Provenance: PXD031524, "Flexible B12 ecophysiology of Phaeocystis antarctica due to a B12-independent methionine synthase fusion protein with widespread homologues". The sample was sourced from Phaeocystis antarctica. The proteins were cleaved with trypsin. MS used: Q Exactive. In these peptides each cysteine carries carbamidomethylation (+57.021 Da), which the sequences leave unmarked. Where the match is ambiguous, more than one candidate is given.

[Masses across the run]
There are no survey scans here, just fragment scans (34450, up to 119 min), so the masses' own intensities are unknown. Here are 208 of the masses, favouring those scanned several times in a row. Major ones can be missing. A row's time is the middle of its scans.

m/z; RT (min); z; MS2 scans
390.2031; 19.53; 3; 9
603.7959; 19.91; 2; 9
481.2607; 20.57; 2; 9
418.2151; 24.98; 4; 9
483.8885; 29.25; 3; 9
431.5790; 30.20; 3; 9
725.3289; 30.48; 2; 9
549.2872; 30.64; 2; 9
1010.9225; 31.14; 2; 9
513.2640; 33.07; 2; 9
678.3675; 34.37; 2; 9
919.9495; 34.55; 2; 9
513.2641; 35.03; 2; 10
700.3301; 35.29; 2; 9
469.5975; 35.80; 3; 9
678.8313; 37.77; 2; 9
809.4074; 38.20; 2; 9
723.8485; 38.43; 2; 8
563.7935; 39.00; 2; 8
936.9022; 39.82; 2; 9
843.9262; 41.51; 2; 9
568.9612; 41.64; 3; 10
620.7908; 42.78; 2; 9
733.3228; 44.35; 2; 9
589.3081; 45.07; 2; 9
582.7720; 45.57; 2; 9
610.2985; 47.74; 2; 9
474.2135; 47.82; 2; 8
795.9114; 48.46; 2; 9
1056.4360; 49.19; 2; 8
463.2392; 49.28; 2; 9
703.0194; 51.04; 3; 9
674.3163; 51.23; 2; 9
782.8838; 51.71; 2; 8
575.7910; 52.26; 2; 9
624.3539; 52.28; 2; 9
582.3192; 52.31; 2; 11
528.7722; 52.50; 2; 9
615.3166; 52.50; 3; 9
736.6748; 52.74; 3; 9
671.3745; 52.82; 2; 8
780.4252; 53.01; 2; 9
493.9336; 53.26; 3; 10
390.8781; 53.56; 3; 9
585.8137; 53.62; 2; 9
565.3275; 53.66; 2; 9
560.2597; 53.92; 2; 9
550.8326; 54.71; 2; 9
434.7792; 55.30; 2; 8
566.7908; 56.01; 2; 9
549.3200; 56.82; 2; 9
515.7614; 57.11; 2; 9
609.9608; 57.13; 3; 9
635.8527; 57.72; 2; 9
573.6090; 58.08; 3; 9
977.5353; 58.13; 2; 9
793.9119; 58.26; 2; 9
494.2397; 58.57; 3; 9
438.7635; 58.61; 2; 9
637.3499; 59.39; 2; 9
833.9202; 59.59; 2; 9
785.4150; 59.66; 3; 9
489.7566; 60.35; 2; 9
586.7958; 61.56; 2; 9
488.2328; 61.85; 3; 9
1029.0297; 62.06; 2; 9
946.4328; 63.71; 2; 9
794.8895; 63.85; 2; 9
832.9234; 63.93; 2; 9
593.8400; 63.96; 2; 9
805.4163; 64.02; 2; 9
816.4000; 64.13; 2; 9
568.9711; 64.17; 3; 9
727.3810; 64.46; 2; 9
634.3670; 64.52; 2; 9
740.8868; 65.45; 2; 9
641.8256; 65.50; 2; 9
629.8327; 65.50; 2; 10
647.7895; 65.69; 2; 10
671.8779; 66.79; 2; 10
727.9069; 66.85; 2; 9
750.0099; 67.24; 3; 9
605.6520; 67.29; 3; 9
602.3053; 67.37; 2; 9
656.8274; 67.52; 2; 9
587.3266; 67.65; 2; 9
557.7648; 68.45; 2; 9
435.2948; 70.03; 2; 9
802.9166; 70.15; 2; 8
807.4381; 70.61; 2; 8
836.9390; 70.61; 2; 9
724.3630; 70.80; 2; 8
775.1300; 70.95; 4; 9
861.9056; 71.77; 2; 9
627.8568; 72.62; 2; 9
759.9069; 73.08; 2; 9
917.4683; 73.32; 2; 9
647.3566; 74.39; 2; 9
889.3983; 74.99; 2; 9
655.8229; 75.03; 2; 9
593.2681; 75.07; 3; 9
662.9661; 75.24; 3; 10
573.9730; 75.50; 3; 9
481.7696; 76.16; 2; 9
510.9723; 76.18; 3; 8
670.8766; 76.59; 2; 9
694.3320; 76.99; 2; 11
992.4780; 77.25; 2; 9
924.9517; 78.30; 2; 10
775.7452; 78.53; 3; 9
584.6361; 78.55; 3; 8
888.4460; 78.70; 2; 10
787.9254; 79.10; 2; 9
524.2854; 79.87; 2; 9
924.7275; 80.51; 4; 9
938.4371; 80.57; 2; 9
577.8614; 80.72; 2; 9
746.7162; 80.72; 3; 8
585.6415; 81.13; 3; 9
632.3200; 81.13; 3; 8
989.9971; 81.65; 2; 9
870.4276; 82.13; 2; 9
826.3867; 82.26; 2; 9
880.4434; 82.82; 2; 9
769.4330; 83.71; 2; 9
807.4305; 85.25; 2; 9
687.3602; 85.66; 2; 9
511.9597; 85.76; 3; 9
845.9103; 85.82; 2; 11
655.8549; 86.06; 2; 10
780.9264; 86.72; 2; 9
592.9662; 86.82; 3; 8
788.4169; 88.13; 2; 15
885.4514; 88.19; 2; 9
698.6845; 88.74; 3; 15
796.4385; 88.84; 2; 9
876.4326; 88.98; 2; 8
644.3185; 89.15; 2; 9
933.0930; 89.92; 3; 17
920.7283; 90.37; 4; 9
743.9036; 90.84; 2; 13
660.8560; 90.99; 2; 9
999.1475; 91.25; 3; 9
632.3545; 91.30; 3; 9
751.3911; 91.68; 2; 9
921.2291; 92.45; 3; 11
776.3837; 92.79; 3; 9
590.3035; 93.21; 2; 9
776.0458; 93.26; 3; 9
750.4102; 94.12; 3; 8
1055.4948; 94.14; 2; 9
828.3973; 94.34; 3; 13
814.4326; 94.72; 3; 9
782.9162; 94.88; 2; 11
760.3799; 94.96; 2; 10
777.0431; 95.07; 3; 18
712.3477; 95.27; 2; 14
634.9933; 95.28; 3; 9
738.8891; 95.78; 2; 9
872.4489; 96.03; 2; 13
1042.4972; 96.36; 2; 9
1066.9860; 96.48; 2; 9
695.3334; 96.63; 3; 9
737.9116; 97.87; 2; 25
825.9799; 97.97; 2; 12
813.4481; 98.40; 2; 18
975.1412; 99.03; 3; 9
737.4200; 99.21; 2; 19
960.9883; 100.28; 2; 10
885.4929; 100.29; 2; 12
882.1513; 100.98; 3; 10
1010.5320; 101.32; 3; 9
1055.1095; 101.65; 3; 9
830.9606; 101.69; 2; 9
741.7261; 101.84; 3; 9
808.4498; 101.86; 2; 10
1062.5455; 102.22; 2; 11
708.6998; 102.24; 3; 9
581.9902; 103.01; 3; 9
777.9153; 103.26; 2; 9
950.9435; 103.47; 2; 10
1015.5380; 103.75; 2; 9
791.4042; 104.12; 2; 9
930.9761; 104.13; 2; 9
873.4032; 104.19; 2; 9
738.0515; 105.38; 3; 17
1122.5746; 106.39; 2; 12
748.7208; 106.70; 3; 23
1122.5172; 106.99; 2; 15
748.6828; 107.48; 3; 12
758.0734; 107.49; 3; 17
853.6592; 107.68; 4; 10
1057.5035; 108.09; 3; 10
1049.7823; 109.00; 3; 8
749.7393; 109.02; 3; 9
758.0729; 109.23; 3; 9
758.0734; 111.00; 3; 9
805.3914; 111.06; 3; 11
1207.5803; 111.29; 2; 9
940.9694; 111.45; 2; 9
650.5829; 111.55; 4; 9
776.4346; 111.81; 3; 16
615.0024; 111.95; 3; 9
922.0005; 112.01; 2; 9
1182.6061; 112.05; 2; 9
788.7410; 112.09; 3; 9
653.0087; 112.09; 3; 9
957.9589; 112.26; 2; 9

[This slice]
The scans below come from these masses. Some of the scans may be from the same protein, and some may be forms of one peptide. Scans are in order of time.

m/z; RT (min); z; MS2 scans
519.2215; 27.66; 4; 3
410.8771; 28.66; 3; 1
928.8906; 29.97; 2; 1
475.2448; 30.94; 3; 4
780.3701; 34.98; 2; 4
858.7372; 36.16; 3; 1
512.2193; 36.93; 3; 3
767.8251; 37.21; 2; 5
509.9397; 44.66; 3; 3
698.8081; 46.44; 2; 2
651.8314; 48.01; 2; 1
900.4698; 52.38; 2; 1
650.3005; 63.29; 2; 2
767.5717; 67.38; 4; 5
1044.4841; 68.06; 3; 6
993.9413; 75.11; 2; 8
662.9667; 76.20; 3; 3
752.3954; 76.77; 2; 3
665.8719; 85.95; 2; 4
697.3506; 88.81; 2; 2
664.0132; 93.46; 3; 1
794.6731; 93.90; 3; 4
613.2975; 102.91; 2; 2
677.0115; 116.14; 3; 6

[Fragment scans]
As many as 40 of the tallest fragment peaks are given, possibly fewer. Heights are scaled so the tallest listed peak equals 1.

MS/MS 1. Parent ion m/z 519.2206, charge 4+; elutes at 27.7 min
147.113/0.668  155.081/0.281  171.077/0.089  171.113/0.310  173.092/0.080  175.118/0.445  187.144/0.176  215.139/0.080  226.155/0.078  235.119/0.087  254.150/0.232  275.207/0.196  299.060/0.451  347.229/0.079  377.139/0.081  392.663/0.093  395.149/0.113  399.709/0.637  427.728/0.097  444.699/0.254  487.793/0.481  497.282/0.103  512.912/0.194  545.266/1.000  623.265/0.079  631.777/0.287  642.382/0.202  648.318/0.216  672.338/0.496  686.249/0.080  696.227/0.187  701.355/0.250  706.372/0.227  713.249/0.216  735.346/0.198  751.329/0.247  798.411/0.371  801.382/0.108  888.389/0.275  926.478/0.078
Ion assignments: 147.113 is y1; 377.139 is b3-H2O; 395.149 is b3; 623.265 is y10-NH3^2; 631.777 is y10^2; 713.249 is b6; 751.329 is y6
Match: CPHTCGVCTHLCSDLEK - 80%; CPHTCGVCTLHCSDLEK - 5%
The order of two neighbouring residues is in doubt.
Protein: ShKT domain-containing protein (PANT1444_LOCUS8995, A0A7S0EJK6), if the peptide is right

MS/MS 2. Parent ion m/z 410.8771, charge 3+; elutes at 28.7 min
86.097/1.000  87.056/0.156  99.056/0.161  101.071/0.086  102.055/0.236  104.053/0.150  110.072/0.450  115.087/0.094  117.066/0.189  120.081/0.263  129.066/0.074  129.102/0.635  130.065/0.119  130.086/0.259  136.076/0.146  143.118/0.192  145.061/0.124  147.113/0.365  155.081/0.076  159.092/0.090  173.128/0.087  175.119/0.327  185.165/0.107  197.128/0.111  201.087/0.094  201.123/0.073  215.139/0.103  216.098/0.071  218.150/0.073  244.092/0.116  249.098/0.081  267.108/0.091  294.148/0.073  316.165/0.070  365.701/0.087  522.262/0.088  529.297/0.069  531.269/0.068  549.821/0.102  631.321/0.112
Ion assignments: 86.097 is immonium L/I; 87.056 is immonium N; 102.055 is immonium E; 104.053 is immonium M; 110.072 is immonium H; 117.066 is a2; 129.102 is y1-H2O; 130.086 is y1-NH3; 145.061 is b2; 147.113 is y1; 216.098 is int NE-CO; 244.092 is int NE; 294.148 is y2; 316.165 is y5^2; 365.701 is y6^2; 631.321 is y5
Match: GSNELVSHIM(+15.99)K - 99%
Protein: glutamate-5-semialdehyde dehydrogenase (PANT1444_LOCUS20905, A0A7S0I574)

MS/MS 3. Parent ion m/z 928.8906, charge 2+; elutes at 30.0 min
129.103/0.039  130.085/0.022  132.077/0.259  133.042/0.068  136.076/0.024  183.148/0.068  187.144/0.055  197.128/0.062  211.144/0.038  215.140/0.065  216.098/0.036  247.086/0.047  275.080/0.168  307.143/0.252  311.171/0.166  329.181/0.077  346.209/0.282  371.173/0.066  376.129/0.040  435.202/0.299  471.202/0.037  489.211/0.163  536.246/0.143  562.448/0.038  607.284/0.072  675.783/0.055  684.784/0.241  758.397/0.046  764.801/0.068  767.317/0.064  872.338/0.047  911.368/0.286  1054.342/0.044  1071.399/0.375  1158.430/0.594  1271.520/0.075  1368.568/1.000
Ion assignments: 129.103 is y1-H2O; 130.085 is y1-NH3; 133.042 is immonium C(cam); 183.148 is int PL-CO; 187.144 is a2; 197.128 is b2-H2O; 211.144 is int PL; 215.140 is b2; 216.098 is int TN; 247.086 is int NC-CO; 275.080 is int NC; 307.143 is y2; 311.171 is b3-H2O; 329.181 is b3; 371.173 is int CPL; 376.129 is int TNC; 435.202 is y4; 471.202 is b4-H2O; 489.211 is b4; 536.246 is y5; 607.284 is y6; 675.783 is y13-H2O^2; 684.784 is y13^2; 764.801 is y14^2; 767.317 is y7; 872.338 is y16^2; 911.368 is y9; 1071.399 is y10; 1158.430 is y11; 1271.520 is y12; 1368.568 is y13
Match: LTNCPLSCGSCATGACK - 99%
Protein: a variant or close relative of ShKT domain-containing protein (PANT1444_LOCUS8995, A0A7S0EJK6)

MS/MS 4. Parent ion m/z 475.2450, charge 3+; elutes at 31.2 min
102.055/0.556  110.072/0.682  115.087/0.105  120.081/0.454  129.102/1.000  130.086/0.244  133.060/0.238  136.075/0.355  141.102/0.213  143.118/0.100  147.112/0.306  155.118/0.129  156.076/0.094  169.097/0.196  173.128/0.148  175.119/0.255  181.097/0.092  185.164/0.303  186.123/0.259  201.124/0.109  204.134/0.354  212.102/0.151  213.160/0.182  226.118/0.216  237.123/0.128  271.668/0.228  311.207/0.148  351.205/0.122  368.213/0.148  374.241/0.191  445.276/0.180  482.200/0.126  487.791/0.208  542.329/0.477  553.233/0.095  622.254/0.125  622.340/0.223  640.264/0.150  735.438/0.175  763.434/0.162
Ion assignments: 102.055 is immonium E; 110.072 is immonium H; 129.102 is y1-H2O; 130.086 is y1-NH3; 147.112 is y1; 186.123 is y2-H2O; 204.134 is y2; 226.118 is int PAG; 271.668 is y6^2; 374.241 is y4; 445.276 is y5; 482.200 is b5; 542.329 is y6; 553.233 is b6; 622.254 is b7-H2O; 640.264 is b7
Match: GTDHAASLEPAGLGK - 99%
Protein: PseI/NeuA/B-like domain-containing protein (PANT1444_LOCUS19897, A0A7S0I2W6)

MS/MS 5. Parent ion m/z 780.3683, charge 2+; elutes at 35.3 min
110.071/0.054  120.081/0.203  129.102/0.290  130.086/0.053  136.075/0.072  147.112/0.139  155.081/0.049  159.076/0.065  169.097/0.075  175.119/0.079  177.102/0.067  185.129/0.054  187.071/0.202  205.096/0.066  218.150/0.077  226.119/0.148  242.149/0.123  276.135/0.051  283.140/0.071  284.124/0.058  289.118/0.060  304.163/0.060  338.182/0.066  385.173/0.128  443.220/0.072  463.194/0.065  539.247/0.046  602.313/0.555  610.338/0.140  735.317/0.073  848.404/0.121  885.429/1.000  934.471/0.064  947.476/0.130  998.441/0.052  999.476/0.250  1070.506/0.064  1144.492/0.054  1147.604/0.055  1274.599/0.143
Ion assignments: no assignments
Match: unidentified

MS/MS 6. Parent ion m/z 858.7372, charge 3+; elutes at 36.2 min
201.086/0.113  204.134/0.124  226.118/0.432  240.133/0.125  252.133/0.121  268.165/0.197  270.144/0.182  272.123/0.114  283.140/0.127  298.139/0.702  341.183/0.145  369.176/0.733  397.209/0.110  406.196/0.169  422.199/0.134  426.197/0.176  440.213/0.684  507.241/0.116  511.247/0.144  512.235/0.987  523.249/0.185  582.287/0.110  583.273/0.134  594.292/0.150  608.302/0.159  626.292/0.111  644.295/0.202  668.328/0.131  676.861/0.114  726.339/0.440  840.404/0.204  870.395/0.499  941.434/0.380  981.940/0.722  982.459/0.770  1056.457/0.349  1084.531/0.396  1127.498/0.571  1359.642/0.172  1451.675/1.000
Ion assignments: 201.086 is int AE; 204.134 is y2; 226.118 is int PQ; 240.133 is int AAP; 252.133 is b3-H2O; 268.165 is int PAV; 270.144 is b3; 272.123 is int AEA; 298.139 is int PAE; 341.183 is b4; 369.176 is int PAEA; 397.209 is int PAVE; 406.196 is y4; 440.213 is int DPQV; 507.241 is y5; 512.235 is int PAVED; 523.249 is b6-H2O; 582.287 is int PQVADA; 594.292 is b7-H2O; 626.292 is y6-H2O; 644.295 is y6; 726.339 is y14^2; 870.395 is y8; 941.434 is y9; 981.940 is y19^2; 1056.457 is y10; 1127.498 is y11; 1451.675 is y14
Match: ATPAEAAPAVEDPQVADAPEHTSDGK - 90%
Protein: Ribosomal RNA small subunit methyltransferase NEP1 (PANT1444_LOCUS10719, A0A7S0HQ06)

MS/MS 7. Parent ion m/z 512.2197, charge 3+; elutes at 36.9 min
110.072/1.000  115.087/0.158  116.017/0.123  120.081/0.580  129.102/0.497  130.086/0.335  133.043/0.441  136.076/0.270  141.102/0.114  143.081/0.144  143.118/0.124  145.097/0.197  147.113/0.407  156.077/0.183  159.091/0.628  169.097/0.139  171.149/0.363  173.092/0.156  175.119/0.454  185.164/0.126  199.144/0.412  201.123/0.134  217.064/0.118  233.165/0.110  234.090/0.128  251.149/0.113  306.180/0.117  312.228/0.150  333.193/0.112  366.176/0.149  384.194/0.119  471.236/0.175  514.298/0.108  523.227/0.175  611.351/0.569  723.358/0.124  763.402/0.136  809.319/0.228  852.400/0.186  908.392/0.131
Ion assignments: 110.072 is immonium H; 129.102 is y1-H2O; 130.086 is y1-NH3; 133.043 is a1; 147.113 is y1; 159.091 is immonium W; 234.090 is a2; 333.193 is y2; 366.176 is int DIH; 523.227 is y8^2; 809.319 is y6; 908.392 is y7
Match: CTDIHVDCNSWK - 90%
Protein: ShKT domain-containing protein (PANT1444_LOCUS8995, A0A7S0EJK6)

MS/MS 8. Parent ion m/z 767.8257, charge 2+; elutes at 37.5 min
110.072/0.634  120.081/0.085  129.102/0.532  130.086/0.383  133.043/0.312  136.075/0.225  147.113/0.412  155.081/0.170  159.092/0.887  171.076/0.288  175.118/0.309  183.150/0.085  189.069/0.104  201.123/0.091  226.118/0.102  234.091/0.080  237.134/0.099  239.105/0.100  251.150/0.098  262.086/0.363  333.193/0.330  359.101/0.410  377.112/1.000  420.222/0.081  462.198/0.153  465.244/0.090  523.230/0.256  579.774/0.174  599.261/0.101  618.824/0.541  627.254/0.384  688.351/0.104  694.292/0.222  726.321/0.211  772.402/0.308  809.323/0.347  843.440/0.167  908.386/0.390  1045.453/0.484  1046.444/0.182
Same neutral mass as scan 7, at another charge. The peaks in common include scan 7's y1, y2, y6, y7 and y8^2.
Ion assignments: 110.072 is immonium H; 129.102 is y1-H2O; 130.086 is y1-NH3; 133.043 is a1; 147.113 is y1; 159.092 is immonium W; 234.091 is a2; 237.134 is int HV; 251.150 is int IH; 262.086 is b2; 333.193 is y2; 359.101 is b3-H2O; 377.112 is b3; 420.222 is y3; 465.244 is int DIHV; 523.230 is y8^2; 579.774 is y9^2; 599.261 is a5; 627.254 is b5; 694.292 is y5; 726.321 is b6; 809.323 is y6; 908.386 is y7; 1045.453 is y8
Match: CTDIHVDCNSWK - 99%
Protein: ShKT domain-containing protein (PANT1444_LOCUS8995, A0A7S0EJK6)

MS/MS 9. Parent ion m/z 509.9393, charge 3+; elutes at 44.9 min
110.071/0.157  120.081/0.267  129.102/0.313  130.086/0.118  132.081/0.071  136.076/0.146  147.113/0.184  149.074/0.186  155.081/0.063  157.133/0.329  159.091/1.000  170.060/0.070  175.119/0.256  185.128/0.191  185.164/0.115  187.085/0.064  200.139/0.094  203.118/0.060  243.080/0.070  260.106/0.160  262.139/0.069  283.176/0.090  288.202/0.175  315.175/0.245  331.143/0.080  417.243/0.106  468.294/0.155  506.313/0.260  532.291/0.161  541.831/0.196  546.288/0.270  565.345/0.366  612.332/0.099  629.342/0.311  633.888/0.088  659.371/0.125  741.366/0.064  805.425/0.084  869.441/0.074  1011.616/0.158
Ion assignments: 175.119 is y1; 283.176 is b3; 288.202 is y2; 417.243 is y3; 546.288 is y4; 612.332 is b6; 659.371 is y5; 869.441 is b8
Match: KPGLSEEQIEEIR - 99%
Protein: EF-hand domain-containing protein (PANT1444_LOCUS20961, A0A7S0I581)

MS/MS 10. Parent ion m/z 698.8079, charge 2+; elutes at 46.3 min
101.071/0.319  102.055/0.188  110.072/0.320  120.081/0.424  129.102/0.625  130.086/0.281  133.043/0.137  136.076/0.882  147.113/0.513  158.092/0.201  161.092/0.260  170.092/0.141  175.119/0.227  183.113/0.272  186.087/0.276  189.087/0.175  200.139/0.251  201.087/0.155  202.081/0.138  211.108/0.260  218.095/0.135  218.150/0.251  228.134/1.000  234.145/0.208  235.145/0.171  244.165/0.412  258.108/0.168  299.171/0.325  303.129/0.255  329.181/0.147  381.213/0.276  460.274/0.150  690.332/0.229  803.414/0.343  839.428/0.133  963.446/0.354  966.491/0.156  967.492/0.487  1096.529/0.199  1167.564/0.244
Ion assignments: 102.055 is immonium E; 129.102 is y1-H2O; 130.086 is y1-NH3; 133.043 is immonium C(cam); 147.113 is y1; 161.092 is a2; 189.087 is b2; 200.139 is y2-H2O; 218.150 is y2; 303.129 is b3; 329.181 is y3-H2O; 460.274 is y4; 690.332 is y6; 803.414 is y7; 963.446 is y8
Match: TSNMCLDDLEAK - 99%
Protein: NAD-dependent epimerase/dehydratase domain-containing protein (PANT1444_LOCUS6336, A0A7S0ECJ3)

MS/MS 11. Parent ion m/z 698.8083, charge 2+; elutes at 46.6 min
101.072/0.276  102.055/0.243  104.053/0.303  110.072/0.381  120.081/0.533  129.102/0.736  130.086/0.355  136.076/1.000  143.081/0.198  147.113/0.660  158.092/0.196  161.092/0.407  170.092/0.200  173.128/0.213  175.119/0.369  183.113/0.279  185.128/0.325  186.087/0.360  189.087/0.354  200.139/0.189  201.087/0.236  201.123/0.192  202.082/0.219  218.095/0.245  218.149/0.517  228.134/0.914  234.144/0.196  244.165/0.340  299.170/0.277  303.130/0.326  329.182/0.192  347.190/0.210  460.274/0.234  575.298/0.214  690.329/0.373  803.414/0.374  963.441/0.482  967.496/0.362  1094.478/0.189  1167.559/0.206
Same precursor as scan 10 and at about the same time. Recurring here: scan 10's b2, b3, y1, y2, y4, y6, y7 and y8.
Ion assignments: 102.055 is immonium E; 104.053 is immonium M; 129.102 is y1-H2O; 130.086 is y1-NH3; 147.113 is y1; 161.092 is a2; 189.087 is b2; 200.139 is y2-H2O; 201.123 is y2-NH3; 218.149 is y2; 303.130 is b3; 329.182 is y3-H2O; 347.190 is y3; 460.274 is y4; 575.298 is y5; 690.329 is y6; 803.414 is y7; 963.441 is y8; 1094.478 is y9
Match: TSNMCLDDLEAK - 99%
Protein: NAD-dependent epimerase/dehydratase domain-containing protein (PANT1444_LOCUS6336, A0A7S0ECJ3)

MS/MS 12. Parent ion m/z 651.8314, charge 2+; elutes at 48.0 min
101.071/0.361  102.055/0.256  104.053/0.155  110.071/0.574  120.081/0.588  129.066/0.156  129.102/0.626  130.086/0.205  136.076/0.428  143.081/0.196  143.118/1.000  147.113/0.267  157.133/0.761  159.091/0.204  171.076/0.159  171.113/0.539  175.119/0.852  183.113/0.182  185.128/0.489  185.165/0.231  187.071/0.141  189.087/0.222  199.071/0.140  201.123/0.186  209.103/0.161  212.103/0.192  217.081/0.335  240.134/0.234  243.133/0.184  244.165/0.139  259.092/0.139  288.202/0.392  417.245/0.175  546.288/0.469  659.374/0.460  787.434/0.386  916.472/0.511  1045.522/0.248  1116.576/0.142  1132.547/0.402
Compared with scan 9, this peptide measures about 225.15 Da lighter. The peaks in common include scan 9's y1, y2, y3, y4 and y5.
Ion assignments: 101.071 is immonium Q; 102.055 is immonium E; 143.118 is a2; 171.113 is b2; 175.119 is y1; 183.113 is int LS-H2O; 189.087 is int SE-CO; 199.071 is int SE-H2O; 201.123 is int LS; 217.081 is int SE; 240.134 is b3-H2O; 243.133 is int IE; 259.092 is int EE; 288.202 is y2; 417.245 is y3; 546.288 is y4; 659.374 is y5; 787.434 is y6; 916.472 is y7; 1045.522 is y8; 1132.547 is y9
Match: GLSEEQIEEIR - 99%
Protein: EF-hand domain-containing protein (PANT1444_LOCUS20961, A0A7S0I581)

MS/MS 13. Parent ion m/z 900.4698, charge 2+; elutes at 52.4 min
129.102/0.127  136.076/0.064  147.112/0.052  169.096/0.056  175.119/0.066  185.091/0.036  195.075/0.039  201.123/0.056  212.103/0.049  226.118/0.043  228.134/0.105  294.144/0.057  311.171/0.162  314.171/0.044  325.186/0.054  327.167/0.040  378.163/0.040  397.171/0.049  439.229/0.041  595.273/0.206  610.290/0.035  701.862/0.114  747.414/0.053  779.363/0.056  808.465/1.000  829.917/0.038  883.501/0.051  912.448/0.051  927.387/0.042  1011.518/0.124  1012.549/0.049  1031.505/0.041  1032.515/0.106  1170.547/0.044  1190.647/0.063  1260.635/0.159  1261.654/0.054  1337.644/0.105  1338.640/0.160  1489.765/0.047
Ion assignments: 175.119 is y1; 226.118 is int PAG; 311.171 is b4; 327.167 is int AAPS; 397.171 is int PSPD; 595.273 is int PDGPLD; 610.290 is b7; 701.862 is y14^2; 808.465 is y8; 1190.647 is y12; 1489.765 is y15
Match: AAAPSPDGPLDPPAGTPLR - 90%
Protein: Na+/H+ antiporter NhaC-like C-terminal domain-containing protein (PANT1444_LOCUS435, A0A7S0HB77)

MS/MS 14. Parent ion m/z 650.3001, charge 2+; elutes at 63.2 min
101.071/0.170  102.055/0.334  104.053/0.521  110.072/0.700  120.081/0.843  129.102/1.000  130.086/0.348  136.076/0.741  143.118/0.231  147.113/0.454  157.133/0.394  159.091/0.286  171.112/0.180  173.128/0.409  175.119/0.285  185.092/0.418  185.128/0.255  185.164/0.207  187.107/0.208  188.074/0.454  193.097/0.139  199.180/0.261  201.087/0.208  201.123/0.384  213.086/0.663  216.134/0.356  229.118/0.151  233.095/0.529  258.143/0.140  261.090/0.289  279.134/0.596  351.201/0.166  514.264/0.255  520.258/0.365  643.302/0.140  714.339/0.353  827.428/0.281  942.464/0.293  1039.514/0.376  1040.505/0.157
Ion assignments: 102.055 is immonium E; 104.053 is immonium M; 120.081 is immonium F; 129.102 is y1-H2O; 130.086 is y1-NH3; 136.076 is immonium Y; 147.113 is y1; 157.133 is int IA-CO; 185.092 is int PD-CO; 185.128 is int IA; 201.087 is int AE; 201.123 is int DI-CO; 213.086 is int PD; 229.118 is int DI; 233.095 is a2; 261.090 is b2; 351.201 is y3; 514.264 is y4; 520.258 is y9^2; 643.302 is y5; 714.339 is y6; 827.428 is y7; 942.464 is y8; 1039.514 is y9
Match: MEPDIAEYGFK - 99%
Protein: NAD-dependent epimerase/dehydratase domain-containing protein (PANT1444_LOCUS6336, A0A7S0ECJ3)

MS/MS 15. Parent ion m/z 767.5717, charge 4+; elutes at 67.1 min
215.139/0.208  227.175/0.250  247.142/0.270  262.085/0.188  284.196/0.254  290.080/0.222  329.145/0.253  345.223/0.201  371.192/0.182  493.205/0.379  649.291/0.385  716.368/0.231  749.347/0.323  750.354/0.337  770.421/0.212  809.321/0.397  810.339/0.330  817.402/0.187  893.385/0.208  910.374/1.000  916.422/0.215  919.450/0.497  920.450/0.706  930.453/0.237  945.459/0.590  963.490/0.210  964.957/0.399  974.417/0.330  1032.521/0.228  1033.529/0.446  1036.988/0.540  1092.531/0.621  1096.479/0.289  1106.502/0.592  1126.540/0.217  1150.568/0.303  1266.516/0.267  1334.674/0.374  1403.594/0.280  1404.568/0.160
Ion assignments: 493.205 is y4; 649.291 is y6; 809.321 is y7; 910.374 is y8; 974.417 is y16^2; 1096.479 is y18^2; 1106.502 is y10; 1266.516 is y11; 1403.594 is y12
Match: TAGQCEDNPFYMHLHCPVTCGVCEGK - 90%
Protein: ShKT domain-containing protein (PANT1444_LOCUS8995, A0A7S0EJK6)

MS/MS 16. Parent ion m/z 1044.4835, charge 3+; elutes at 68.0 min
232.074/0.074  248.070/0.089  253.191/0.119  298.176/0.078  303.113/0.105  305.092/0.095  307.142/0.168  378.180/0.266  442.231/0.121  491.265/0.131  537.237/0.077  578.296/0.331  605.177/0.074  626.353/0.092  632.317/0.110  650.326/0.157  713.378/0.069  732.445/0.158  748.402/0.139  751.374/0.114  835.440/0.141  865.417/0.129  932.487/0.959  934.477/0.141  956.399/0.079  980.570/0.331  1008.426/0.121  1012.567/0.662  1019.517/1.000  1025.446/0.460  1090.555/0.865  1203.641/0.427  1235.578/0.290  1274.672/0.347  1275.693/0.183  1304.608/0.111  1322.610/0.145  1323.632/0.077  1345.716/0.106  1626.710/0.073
Ion assignments: 232.074 is int CA; 248.070 is int SC; 298.176 is int PLS; 303.113 is int CAA; 305.092 is int SCG; 307.142 is y2; 378.180 is y3; 442.231 is int PSGLS; 491.265 is y4; 537.237 is b5; 578.296 is y5; 632.317 is b6-H2O; 650.326 is b6; 748.402 is y7; 751.374 is b7; 835.440 is y8; 865.417 is b8; 932.487 is y9; 956.399 is b18-NH3^2; 1008.426 is b9-NH3; 1019.517 is y10; 1025.446 is b9; 1090.555 is y11; 1203.641 is y12; 1235.578 is b11; 1274.672 is y13; 1304.608 is b12-H2O; 1322.610 is b12; 1345.716 is y14; 1626.710 is b15
Match: NPSHTLTNCPLSCGSCAALASPSGLSLACK - 99%
Protein: ShKT domain-containing protein (PANT1444_LOCUS8995, A0A7S0EJK6)

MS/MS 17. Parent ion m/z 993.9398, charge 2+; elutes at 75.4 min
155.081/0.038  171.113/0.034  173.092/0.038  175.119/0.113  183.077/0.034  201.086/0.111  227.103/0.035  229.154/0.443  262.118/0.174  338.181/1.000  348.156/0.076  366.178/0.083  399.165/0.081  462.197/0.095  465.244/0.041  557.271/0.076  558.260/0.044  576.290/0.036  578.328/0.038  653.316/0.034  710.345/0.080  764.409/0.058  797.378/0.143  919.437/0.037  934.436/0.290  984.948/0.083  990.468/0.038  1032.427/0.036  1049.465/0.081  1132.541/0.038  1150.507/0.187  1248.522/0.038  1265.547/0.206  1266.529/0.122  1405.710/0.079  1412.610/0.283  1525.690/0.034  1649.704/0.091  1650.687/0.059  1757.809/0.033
Ion assignments: 173.092 is a2; 175.119 is y1; 183.077 is b2-H2O; 201.086 is b2; 262.118 is int FN; 338.181 is y2; 348.156 is b3; 462.197 is b4; 557.271 is b5-H2O; 558.260 is b5-NH3; 710.345 is y6; 797.378 is y7; 934.436 is y8; 1032.427 is y9-NH3; 1049.465 is y9; 1150.507 is y10; 1265.547 is y11; 1412.610 is y12; 1525.690 is y13; 1649.704 is b15
Match: EAFNLFDTDHSGSIDYR - 90%
Protein: EF-hand domain-containing protein (PANT1444_LOCUS20961, A0A7S0I581)

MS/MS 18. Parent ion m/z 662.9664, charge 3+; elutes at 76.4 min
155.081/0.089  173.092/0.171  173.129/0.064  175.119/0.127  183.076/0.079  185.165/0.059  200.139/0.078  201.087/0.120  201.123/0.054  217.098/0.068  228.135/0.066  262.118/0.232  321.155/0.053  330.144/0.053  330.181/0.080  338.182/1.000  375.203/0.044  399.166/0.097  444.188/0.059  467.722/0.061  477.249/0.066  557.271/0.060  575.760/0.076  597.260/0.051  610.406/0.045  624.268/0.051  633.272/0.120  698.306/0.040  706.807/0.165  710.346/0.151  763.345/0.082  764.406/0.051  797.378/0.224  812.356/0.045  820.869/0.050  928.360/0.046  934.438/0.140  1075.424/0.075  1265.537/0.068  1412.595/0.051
The same neutral mass as scan 17, at another charge. Shared peaks include that scan's b2, y1, y2, y6, y7, y8, y11 and y12.
Ion assignments: 173.092 is a2; 173.129 is int SI-CO; 175.119 is y1; 183.076 is b2-H2O; 200.139 is int NL-CO; 201.087 is b2; 201.123 is int SI; 228.135 is int NL; 262.118 is int FN; 321.155 is y2-NH3; 330.144 is b3-H2O; 338.182 is y2; 375.203 is int FNL; 444.188 is b4-H2O; 467.722 is y8^2; 557.271 is b5-H2O; 575.760 is y10^2; 624.268 is y11-H2O^2; 633.272 is y11^2; 706.807 is y12^2; 710.346 is y6; 763.345 is y13^2; 797.378 is y7; 934.438 is y8; 1265.537 is y11; 1412.595 is y12
Match: EAFNLFDTDHSGSIDYR - 99%
Protein: EF-hand domain-containing protein (PANT1444_LOCUS20961, A0A7S0I581)

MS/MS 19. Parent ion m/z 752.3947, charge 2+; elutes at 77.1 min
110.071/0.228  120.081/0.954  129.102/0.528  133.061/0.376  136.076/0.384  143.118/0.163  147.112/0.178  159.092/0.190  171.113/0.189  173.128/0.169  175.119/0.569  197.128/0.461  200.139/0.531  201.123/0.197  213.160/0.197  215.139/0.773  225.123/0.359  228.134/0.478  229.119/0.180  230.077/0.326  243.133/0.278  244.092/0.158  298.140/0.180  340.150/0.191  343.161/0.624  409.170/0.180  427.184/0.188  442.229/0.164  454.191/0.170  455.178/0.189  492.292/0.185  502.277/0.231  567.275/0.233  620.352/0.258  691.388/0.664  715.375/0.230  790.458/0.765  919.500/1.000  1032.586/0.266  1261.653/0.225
Ion assignments: 120.081 is immonium F; 143.118 is int VA-CO; 171.113 is int VA; 175.119 is y1; 200.139 is int NL-CO; 201.123 is int LD-CO; 215.139 is a2; 225.123 is b2-H2O; 228.134 is int NL; 229.119 is int LD; 230.077 is int DN; 243.133 is b2; 340.150 is b3-H2O; 343.161 is int LDN; 454.191 is b4-H2O; 455.178 is b4-NH3; 492.292 is y4; 567.275 is b5-H2O; 620.352 is y5; 691.388 is y6; 790.458 is y7; 919.500 is y8; 1032.586 is y9; 1261.653 is y11
Match: ELDNLEVAQFVAR - 99%
Protein: NAD-dependent epimerase/dehydratase domain-containing protein (PANT1444_LOCUS6336, A0A7S0ECJ3)

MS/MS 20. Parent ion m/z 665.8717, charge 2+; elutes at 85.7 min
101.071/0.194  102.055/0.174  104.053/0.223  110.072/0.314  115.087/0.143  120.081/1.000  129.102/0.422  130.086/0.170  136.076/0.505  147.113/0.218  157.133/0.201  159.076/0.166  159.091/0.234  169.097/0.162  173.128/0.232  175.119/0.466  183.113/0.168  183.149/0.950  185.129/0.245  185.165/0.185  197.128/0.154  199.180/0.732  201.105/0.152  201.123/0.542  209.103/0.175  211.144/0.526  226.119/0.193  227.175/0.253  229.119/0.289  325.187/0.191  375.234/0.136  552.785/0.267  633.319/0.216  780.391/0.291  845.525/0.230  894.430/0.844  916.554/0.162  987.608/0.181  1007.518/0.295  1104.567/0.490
Ion assignments: 102.055 is immonium E; 120.081 is immonium F; 175.119 is y1; 199.180 is a2; 227.175 is b2; 325.187 is int PLN; 375.234 is y3; 552.785 is y9^2; 633.319 is y5; 780.391 is y6; 894.430 is y7; 1007.518 is y8; 1104.567 is y9
Match: LLPLNFEESLR - 99%
Protein: NAD-dependent epimerase/dehydratase domain-containing protein (PANT1444_LOCUS6336, A0A7S0ECJ3)

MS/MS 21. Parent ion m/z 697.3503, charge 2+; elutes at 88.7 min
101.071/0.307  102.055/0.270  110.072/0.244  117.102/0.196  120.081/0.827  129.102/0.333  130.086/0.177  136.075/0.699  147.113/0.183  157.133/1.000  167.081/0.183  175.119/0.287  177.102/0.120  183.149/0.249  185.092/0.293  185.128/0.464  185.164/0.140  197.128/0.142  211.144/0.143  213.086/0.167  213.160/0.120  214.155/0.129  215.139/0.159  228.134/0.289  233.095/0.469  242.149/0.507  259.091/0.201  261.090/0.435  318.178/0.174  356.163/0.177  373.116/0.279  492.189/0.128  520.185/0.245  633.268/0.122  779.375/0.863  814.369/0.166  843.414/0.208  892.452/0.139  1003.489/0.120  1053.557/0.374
Ion assignments: 101.071 is immonium Q; 102.055 is a1; 120.081 is immonium F; 129.102 is y1-H2O; 130.086 is y1-NH3; 147.113 is y1; 233.095 is a2; 261.090 is b2; 356.163 is b3-H2O; 373.116 is int PCD; 520.185 is int PCDF; 633.268 is int PCDFL; 779.375 is y6; 892.452 is y7; 1003.489 is y8-NH3
Match: EMIQIPCDFLK - 90%
Protein: PseI/NeuA/B-like domain-containing protein (PANT1444_LOCUS19897, A0A7S0I2W6)

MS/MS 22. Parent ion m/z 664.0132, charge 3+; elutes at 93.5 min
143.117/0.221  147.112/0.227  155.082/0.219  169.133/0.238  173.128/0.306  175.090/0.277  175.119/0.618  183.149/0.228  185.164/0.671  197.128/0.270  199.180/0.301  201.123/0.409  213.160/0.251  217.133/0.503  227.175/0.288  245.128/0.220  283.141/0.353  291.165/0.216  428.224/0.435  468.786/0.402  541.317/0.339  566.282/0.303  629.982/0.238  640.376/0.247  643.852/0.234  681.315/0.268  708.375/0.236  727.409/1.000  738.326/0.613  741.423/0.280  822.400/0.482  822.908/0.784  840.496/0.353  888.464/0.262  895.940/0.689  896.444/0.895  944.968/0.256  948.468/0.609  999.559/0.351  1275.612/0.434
Ion assignments: 147.112 is y1; 175.090 is a2; 291.165 is y3; 428.224 is y4; 566.282 is int PPEEL; 640.376 is y6; 727.409 is y7; 840.496 is y8
Match: MAPPEELDGPLLSVIHSGK - 90%
Protein: NAD-dependent epimerase/dehydratase domain-containing protein (PANT1444_LOCUS6336, A0A7S0ECJ3)

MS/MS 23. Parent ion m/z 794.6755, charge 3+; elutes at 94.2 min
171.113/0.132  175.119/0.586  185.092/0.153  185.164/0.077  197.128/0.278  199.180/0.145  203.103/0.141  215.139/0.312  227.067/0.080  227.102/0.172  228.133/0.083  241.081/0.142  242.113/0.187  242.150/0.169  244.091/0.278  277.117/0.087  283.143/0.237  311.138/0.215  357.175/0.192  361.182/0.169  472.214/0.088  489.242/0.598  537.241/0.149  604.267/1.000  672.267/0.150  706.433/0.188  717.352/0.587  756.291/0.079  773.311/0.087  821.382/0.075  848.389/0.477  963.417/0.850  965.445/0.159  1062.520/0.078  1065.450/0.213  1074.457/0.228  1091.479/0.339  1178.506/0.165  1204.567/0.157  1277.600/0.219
Ion assignments: 171.113 is int LG; 175.119 is y1; 215.139 is a2; 242.150 is int LQ; 244.091 is int EN; 357.175 is int LQD; 361.182 is y3; 472.214 is y4-NH3; 489.242 is y4; 537.241 is y9-H2O^2; 604.267 is y5; 672.267 is b6-H2O; 717.352 is y6; 773.311 is b7-H2O; 848.389 is y7; 963.417 is y8; 1074.457 is y9-NH3; 1091.479 is y9; 1204.567 is y10
Match: ELGENM(+15.99)TEEELQDMIDQADR - 90%
Protein: EF-hand domain-containing protein (PANT1444_LOCUS20961, A0A7S0I581)

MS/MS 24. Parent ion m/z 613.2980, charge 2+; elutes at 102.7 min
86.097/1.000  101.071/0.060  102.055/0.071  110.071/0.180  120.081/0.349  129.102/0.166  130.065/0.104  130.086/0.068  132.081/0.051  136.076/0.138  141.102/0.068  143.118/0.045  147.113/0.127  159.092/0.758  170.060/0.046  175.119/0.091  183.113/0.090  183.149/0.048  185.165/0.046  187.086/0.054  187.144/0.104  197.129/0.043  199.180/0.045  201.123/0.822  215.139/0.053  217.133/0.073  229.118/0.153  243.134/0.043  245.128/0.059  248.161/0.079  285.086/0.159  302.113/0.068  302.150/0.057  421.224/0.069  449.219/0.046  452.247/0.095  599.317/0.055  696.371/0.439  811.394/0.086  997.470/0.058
Ion assignments: 86.097 is immonium L/I; 120.081 is immonium F; 129.102 is y1-H2O; 130.086 is y1-NH3; 147.113 is y1; 159.092 is immonium W; 201.123 is a2; 217.133 is int PF-CO; 229.118 is b2; 245.128 is int PF; 248.161 is y2; 302.113 is int WD; 302.150 is int PFG; 449.219 is int PFGF; 452.247 is y4; 599.317 is y5; 696.371 is y6; 811.394 is y7; 997.470 is y8
Match: DLWDPFGFTK - 99%
Protein: Chlorophyll a-b binding protein, chloroplastic (PANT1444_LOCUS19389, A0A7S0I1Q4)

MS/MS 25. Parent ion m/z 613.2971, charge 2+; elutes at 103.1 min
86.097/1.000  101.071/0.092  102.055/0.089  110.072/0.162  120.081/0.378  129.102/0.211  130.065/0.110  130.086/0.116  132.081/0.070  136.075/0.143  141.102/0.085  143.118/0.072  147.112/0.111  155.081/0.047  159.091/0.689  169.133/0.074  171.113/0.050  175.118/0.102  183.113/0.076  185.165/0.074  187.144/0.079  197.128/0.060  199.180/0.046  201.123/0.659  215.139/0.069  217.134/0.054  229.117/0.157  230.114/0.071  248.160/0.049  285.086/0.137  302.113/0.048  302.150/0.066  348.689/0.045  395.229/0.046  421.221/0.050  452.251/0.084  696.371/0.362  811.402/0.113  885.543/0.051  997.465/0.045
Same precursor as scan 24 and at about the same time. The peaks in common include scan 24's b2, y1, y2, y4, y6 and y7.
Ion assignments: 86.097 is immonium L/I; 120.081 is immonium F; 129.102 is y1-H2O; 130.086 is y1-NH3; 147.112 is y1; 159.091 is immonium W; 201.123 is a2; 229.117 is b2; 248.160 is y2; 302.113 is int WD; 302.150 is int PFG; 348.689 is y6^2; 395.229 is y3; 452.251 is y4; 696.371 is y6; 811.402 is y7
Match: DLWDPFGFTK - 99%
Protein: Chlorophyll a-b binding protein, chloroplastic (PANT1444_LOCUS19389, A0A7S0I1Q4)

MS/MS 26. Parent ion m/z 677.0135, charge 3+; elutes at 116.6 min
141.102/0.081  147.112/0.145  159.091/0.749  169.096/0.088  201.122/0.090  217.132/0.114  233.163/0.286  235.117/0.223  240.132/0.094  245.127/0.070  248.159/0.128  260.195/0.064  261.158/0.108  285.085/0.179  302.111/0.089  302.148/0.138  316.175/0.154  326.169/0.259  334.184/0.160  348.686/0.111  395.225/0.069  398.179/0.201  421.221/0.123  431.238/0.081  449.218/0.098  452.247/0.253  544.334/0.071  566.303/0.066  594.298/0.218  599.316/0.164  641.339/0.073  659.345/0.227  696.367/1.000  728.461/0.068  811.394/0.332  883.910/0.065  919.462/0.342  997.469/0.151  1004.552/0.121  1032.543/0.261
Against scan 24, the neutral mass is about 803.44 Da heavier. Recurring here: that scan's y1, y2, y4, y5, y6, y7 and y8. Shifted by that mass: that scan's b2 to 1032.543 (b9 here).
Ion assignments: 147.112 is y1; 159.091 is immonium W; 217.132 is int PF-CO; 235.117 is int PH; 245.127 is int PF; 248.159 is y2; 302.111 is int WD; 302.148 is int PFG; 326.169 is int PLD; 334.184 is int HPV; 348.686 is y6^2; 395.225 is y3; 398.179 is b3; 431.238 is int PHPV; 449.218 is int PFGF; 452.247 is y4; 566.303 is a5; 594.298 is b5; 599.316 is y5; 696.367 is y6; 811.394 is y7; 919.462 is b8; 997.469 is y8; 1004.552 is a9; 1032.543 is b9
Match: YPHPVPLDLWDPFGFTK - 99%
Protein: Chlorophyll a-b binding protein, chloroplastic (PANT1444_LOCUS19389, A0A7S0I1Q4)

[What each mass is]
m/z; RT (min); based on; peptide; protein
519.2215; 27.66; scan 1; CPHTCGVCTHLCSDLEK (uncertain); ShKT domain-containing protein (A0A7S0EJK6), if the peptide is right
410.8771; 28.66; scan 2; GSNELVSHIM(+15.99)K; glutamate-5-semialdehyde dehydrogenase (A0A7S0I574)
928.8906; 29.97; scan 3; LTNCPLSCGSCATGACK; a variant or close relative of ShKT domain-containing protein (A0A7S0EJK6)
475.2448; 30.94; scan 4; GTDHAASLEPAGLGK; PseI/NeuA/B-like domain-containing protein (A0A7S0I2W6)
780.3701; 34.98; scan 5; unassigned; -
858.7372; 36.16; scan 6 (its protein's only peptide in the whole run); ATPAEAAPAVEDPQVADAPEHTSDGK; Ribosomal RNA small subunit methyltransferase NEP1 (A0A7S0HQ06) (rests on one peptide)
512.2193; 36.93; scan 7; CTDIHVDCNSWK; ShKT domain-containing protein (A0A7S0EJK6)
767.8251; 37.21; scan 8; CTDIHVDCNSWK; ShKT domain-containing protein (A0A7S0EJK6)
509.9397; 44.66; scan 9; KPGLSEEQIEEIR; EF-hand domain-containing protein (A0A7S0I581)
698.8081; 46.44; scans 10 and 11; TSNMCLDDLEAK; NAD-dependent epimerase/dehydratase domain-containing protein (A0A7S0ECJ3)
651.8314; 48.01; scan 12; GLSEEQIEEIR; EF-hand domain-containing protein (A0A7S0I581)
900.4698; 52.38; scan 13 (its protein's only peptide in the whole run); AAAPSPDGPLDPPAGTPLR; Na+/H+ antiporter NhaC-like C-terminal domain-containing protein (A0A7S0HB77) (rests on one peptide)
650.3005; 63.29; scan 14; MEPDIAEYGFK; NAD-dependent epimerase/dehydratase domain-containing protein (A0A7S0ECJ3)
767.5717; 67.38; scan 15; TAGQCEDNPFYMHLHCPVTCGVCEGK; ShKT domain-containing protein (A0A7S0EJK6)
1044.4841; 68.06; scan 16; NPSHTLTNCPLSCGSCAALASPSGLSLACK; ShKT domain-containing protein (A0A7S0EJK6)
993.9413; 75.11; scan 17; EAFNLFDTDHSGSIDYR; EF-hand domain-containing protein (A0A7S0I581)
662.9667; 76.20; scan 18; EAFNLFDTDHSGSIDYR; EF-hand domain-containing protein (A0A7S0I581)
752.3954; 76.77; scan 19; ELDNLEVAQFVAR; NAD-dependent epimerase/dehydratase domain-containing protein (A0A7S0ECJ3)
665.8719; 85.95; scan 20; LLPLNFEESLR; NAD-dependent epimerase/dehydratase domain-containing protein (A0A7S0ECJ3)
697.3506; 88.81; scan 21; EMIQIPCDFLK; PseI/NeuA/B-like domain-containing protein (A0A7S0I2W6)
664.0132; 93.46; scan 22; MAPPEELDGPLLSVIHSGK; NAD-dependent epimerase/dehydratase domain-containing protein (A0A7S0ECJ3)
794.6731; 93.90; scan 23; ELGENM(+15.99)TEEELQDMIDQADR; EF-hand domain-containing protein (A0A7S0I581)
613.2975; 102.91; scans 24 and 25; DLWDPFGFTK; Chlorophyll a-b binding protein, chloroplastic (A0A7S0I1Q4)
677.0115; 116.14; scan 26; YPHPVPLDLWDPFGFTK; Chlorophyll a-b binding protein, chloroplastic (A0A7S0I1Q4)

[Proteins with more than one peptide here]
- Scans 3, 7, 8, 15 and 16: 4 peptides of ShKT domain-containing protein (PANT1444_LOCUS8995, A0A7S0EJK6) or of its close relatives. Scan 1 may belong here too.
- Scans 4 and 21: 2 peptides of PseI/NeuA/B-like domain-containing protein (PANT1444_LOCUS19897, A0A7S0I2W6). These scans cover residues 123-133 and 258-272 of its 307 residues.
- Scans 9, 12, 17, 18 and 23: 4 peptides of EF-hand domain-containing protein (PANT1444_LOCUS20961, A0A7S0I581). These scans cover residues 22-51 and 132-151 of its 183 residues.
- Scans 10, 11, 14, 19, 20 and 22: 5 peptides of NAD-dependent epimerase/dehydratase domain-containing protein (PANT1444_LOCUS6336, A0A7S0ECJ3). These scans cover residues 15-33, 121-132, 246-256, 662-674 and 711-721 of its 779 residues.
- Scans 24, 25 and 26: 2 peptides of Chlorophyll a-b binding protein, chloroplastic (PANT1444_LOCUS19389, A0A7S0I1Q4). These scans cover residues 211-227 of its 228 residues.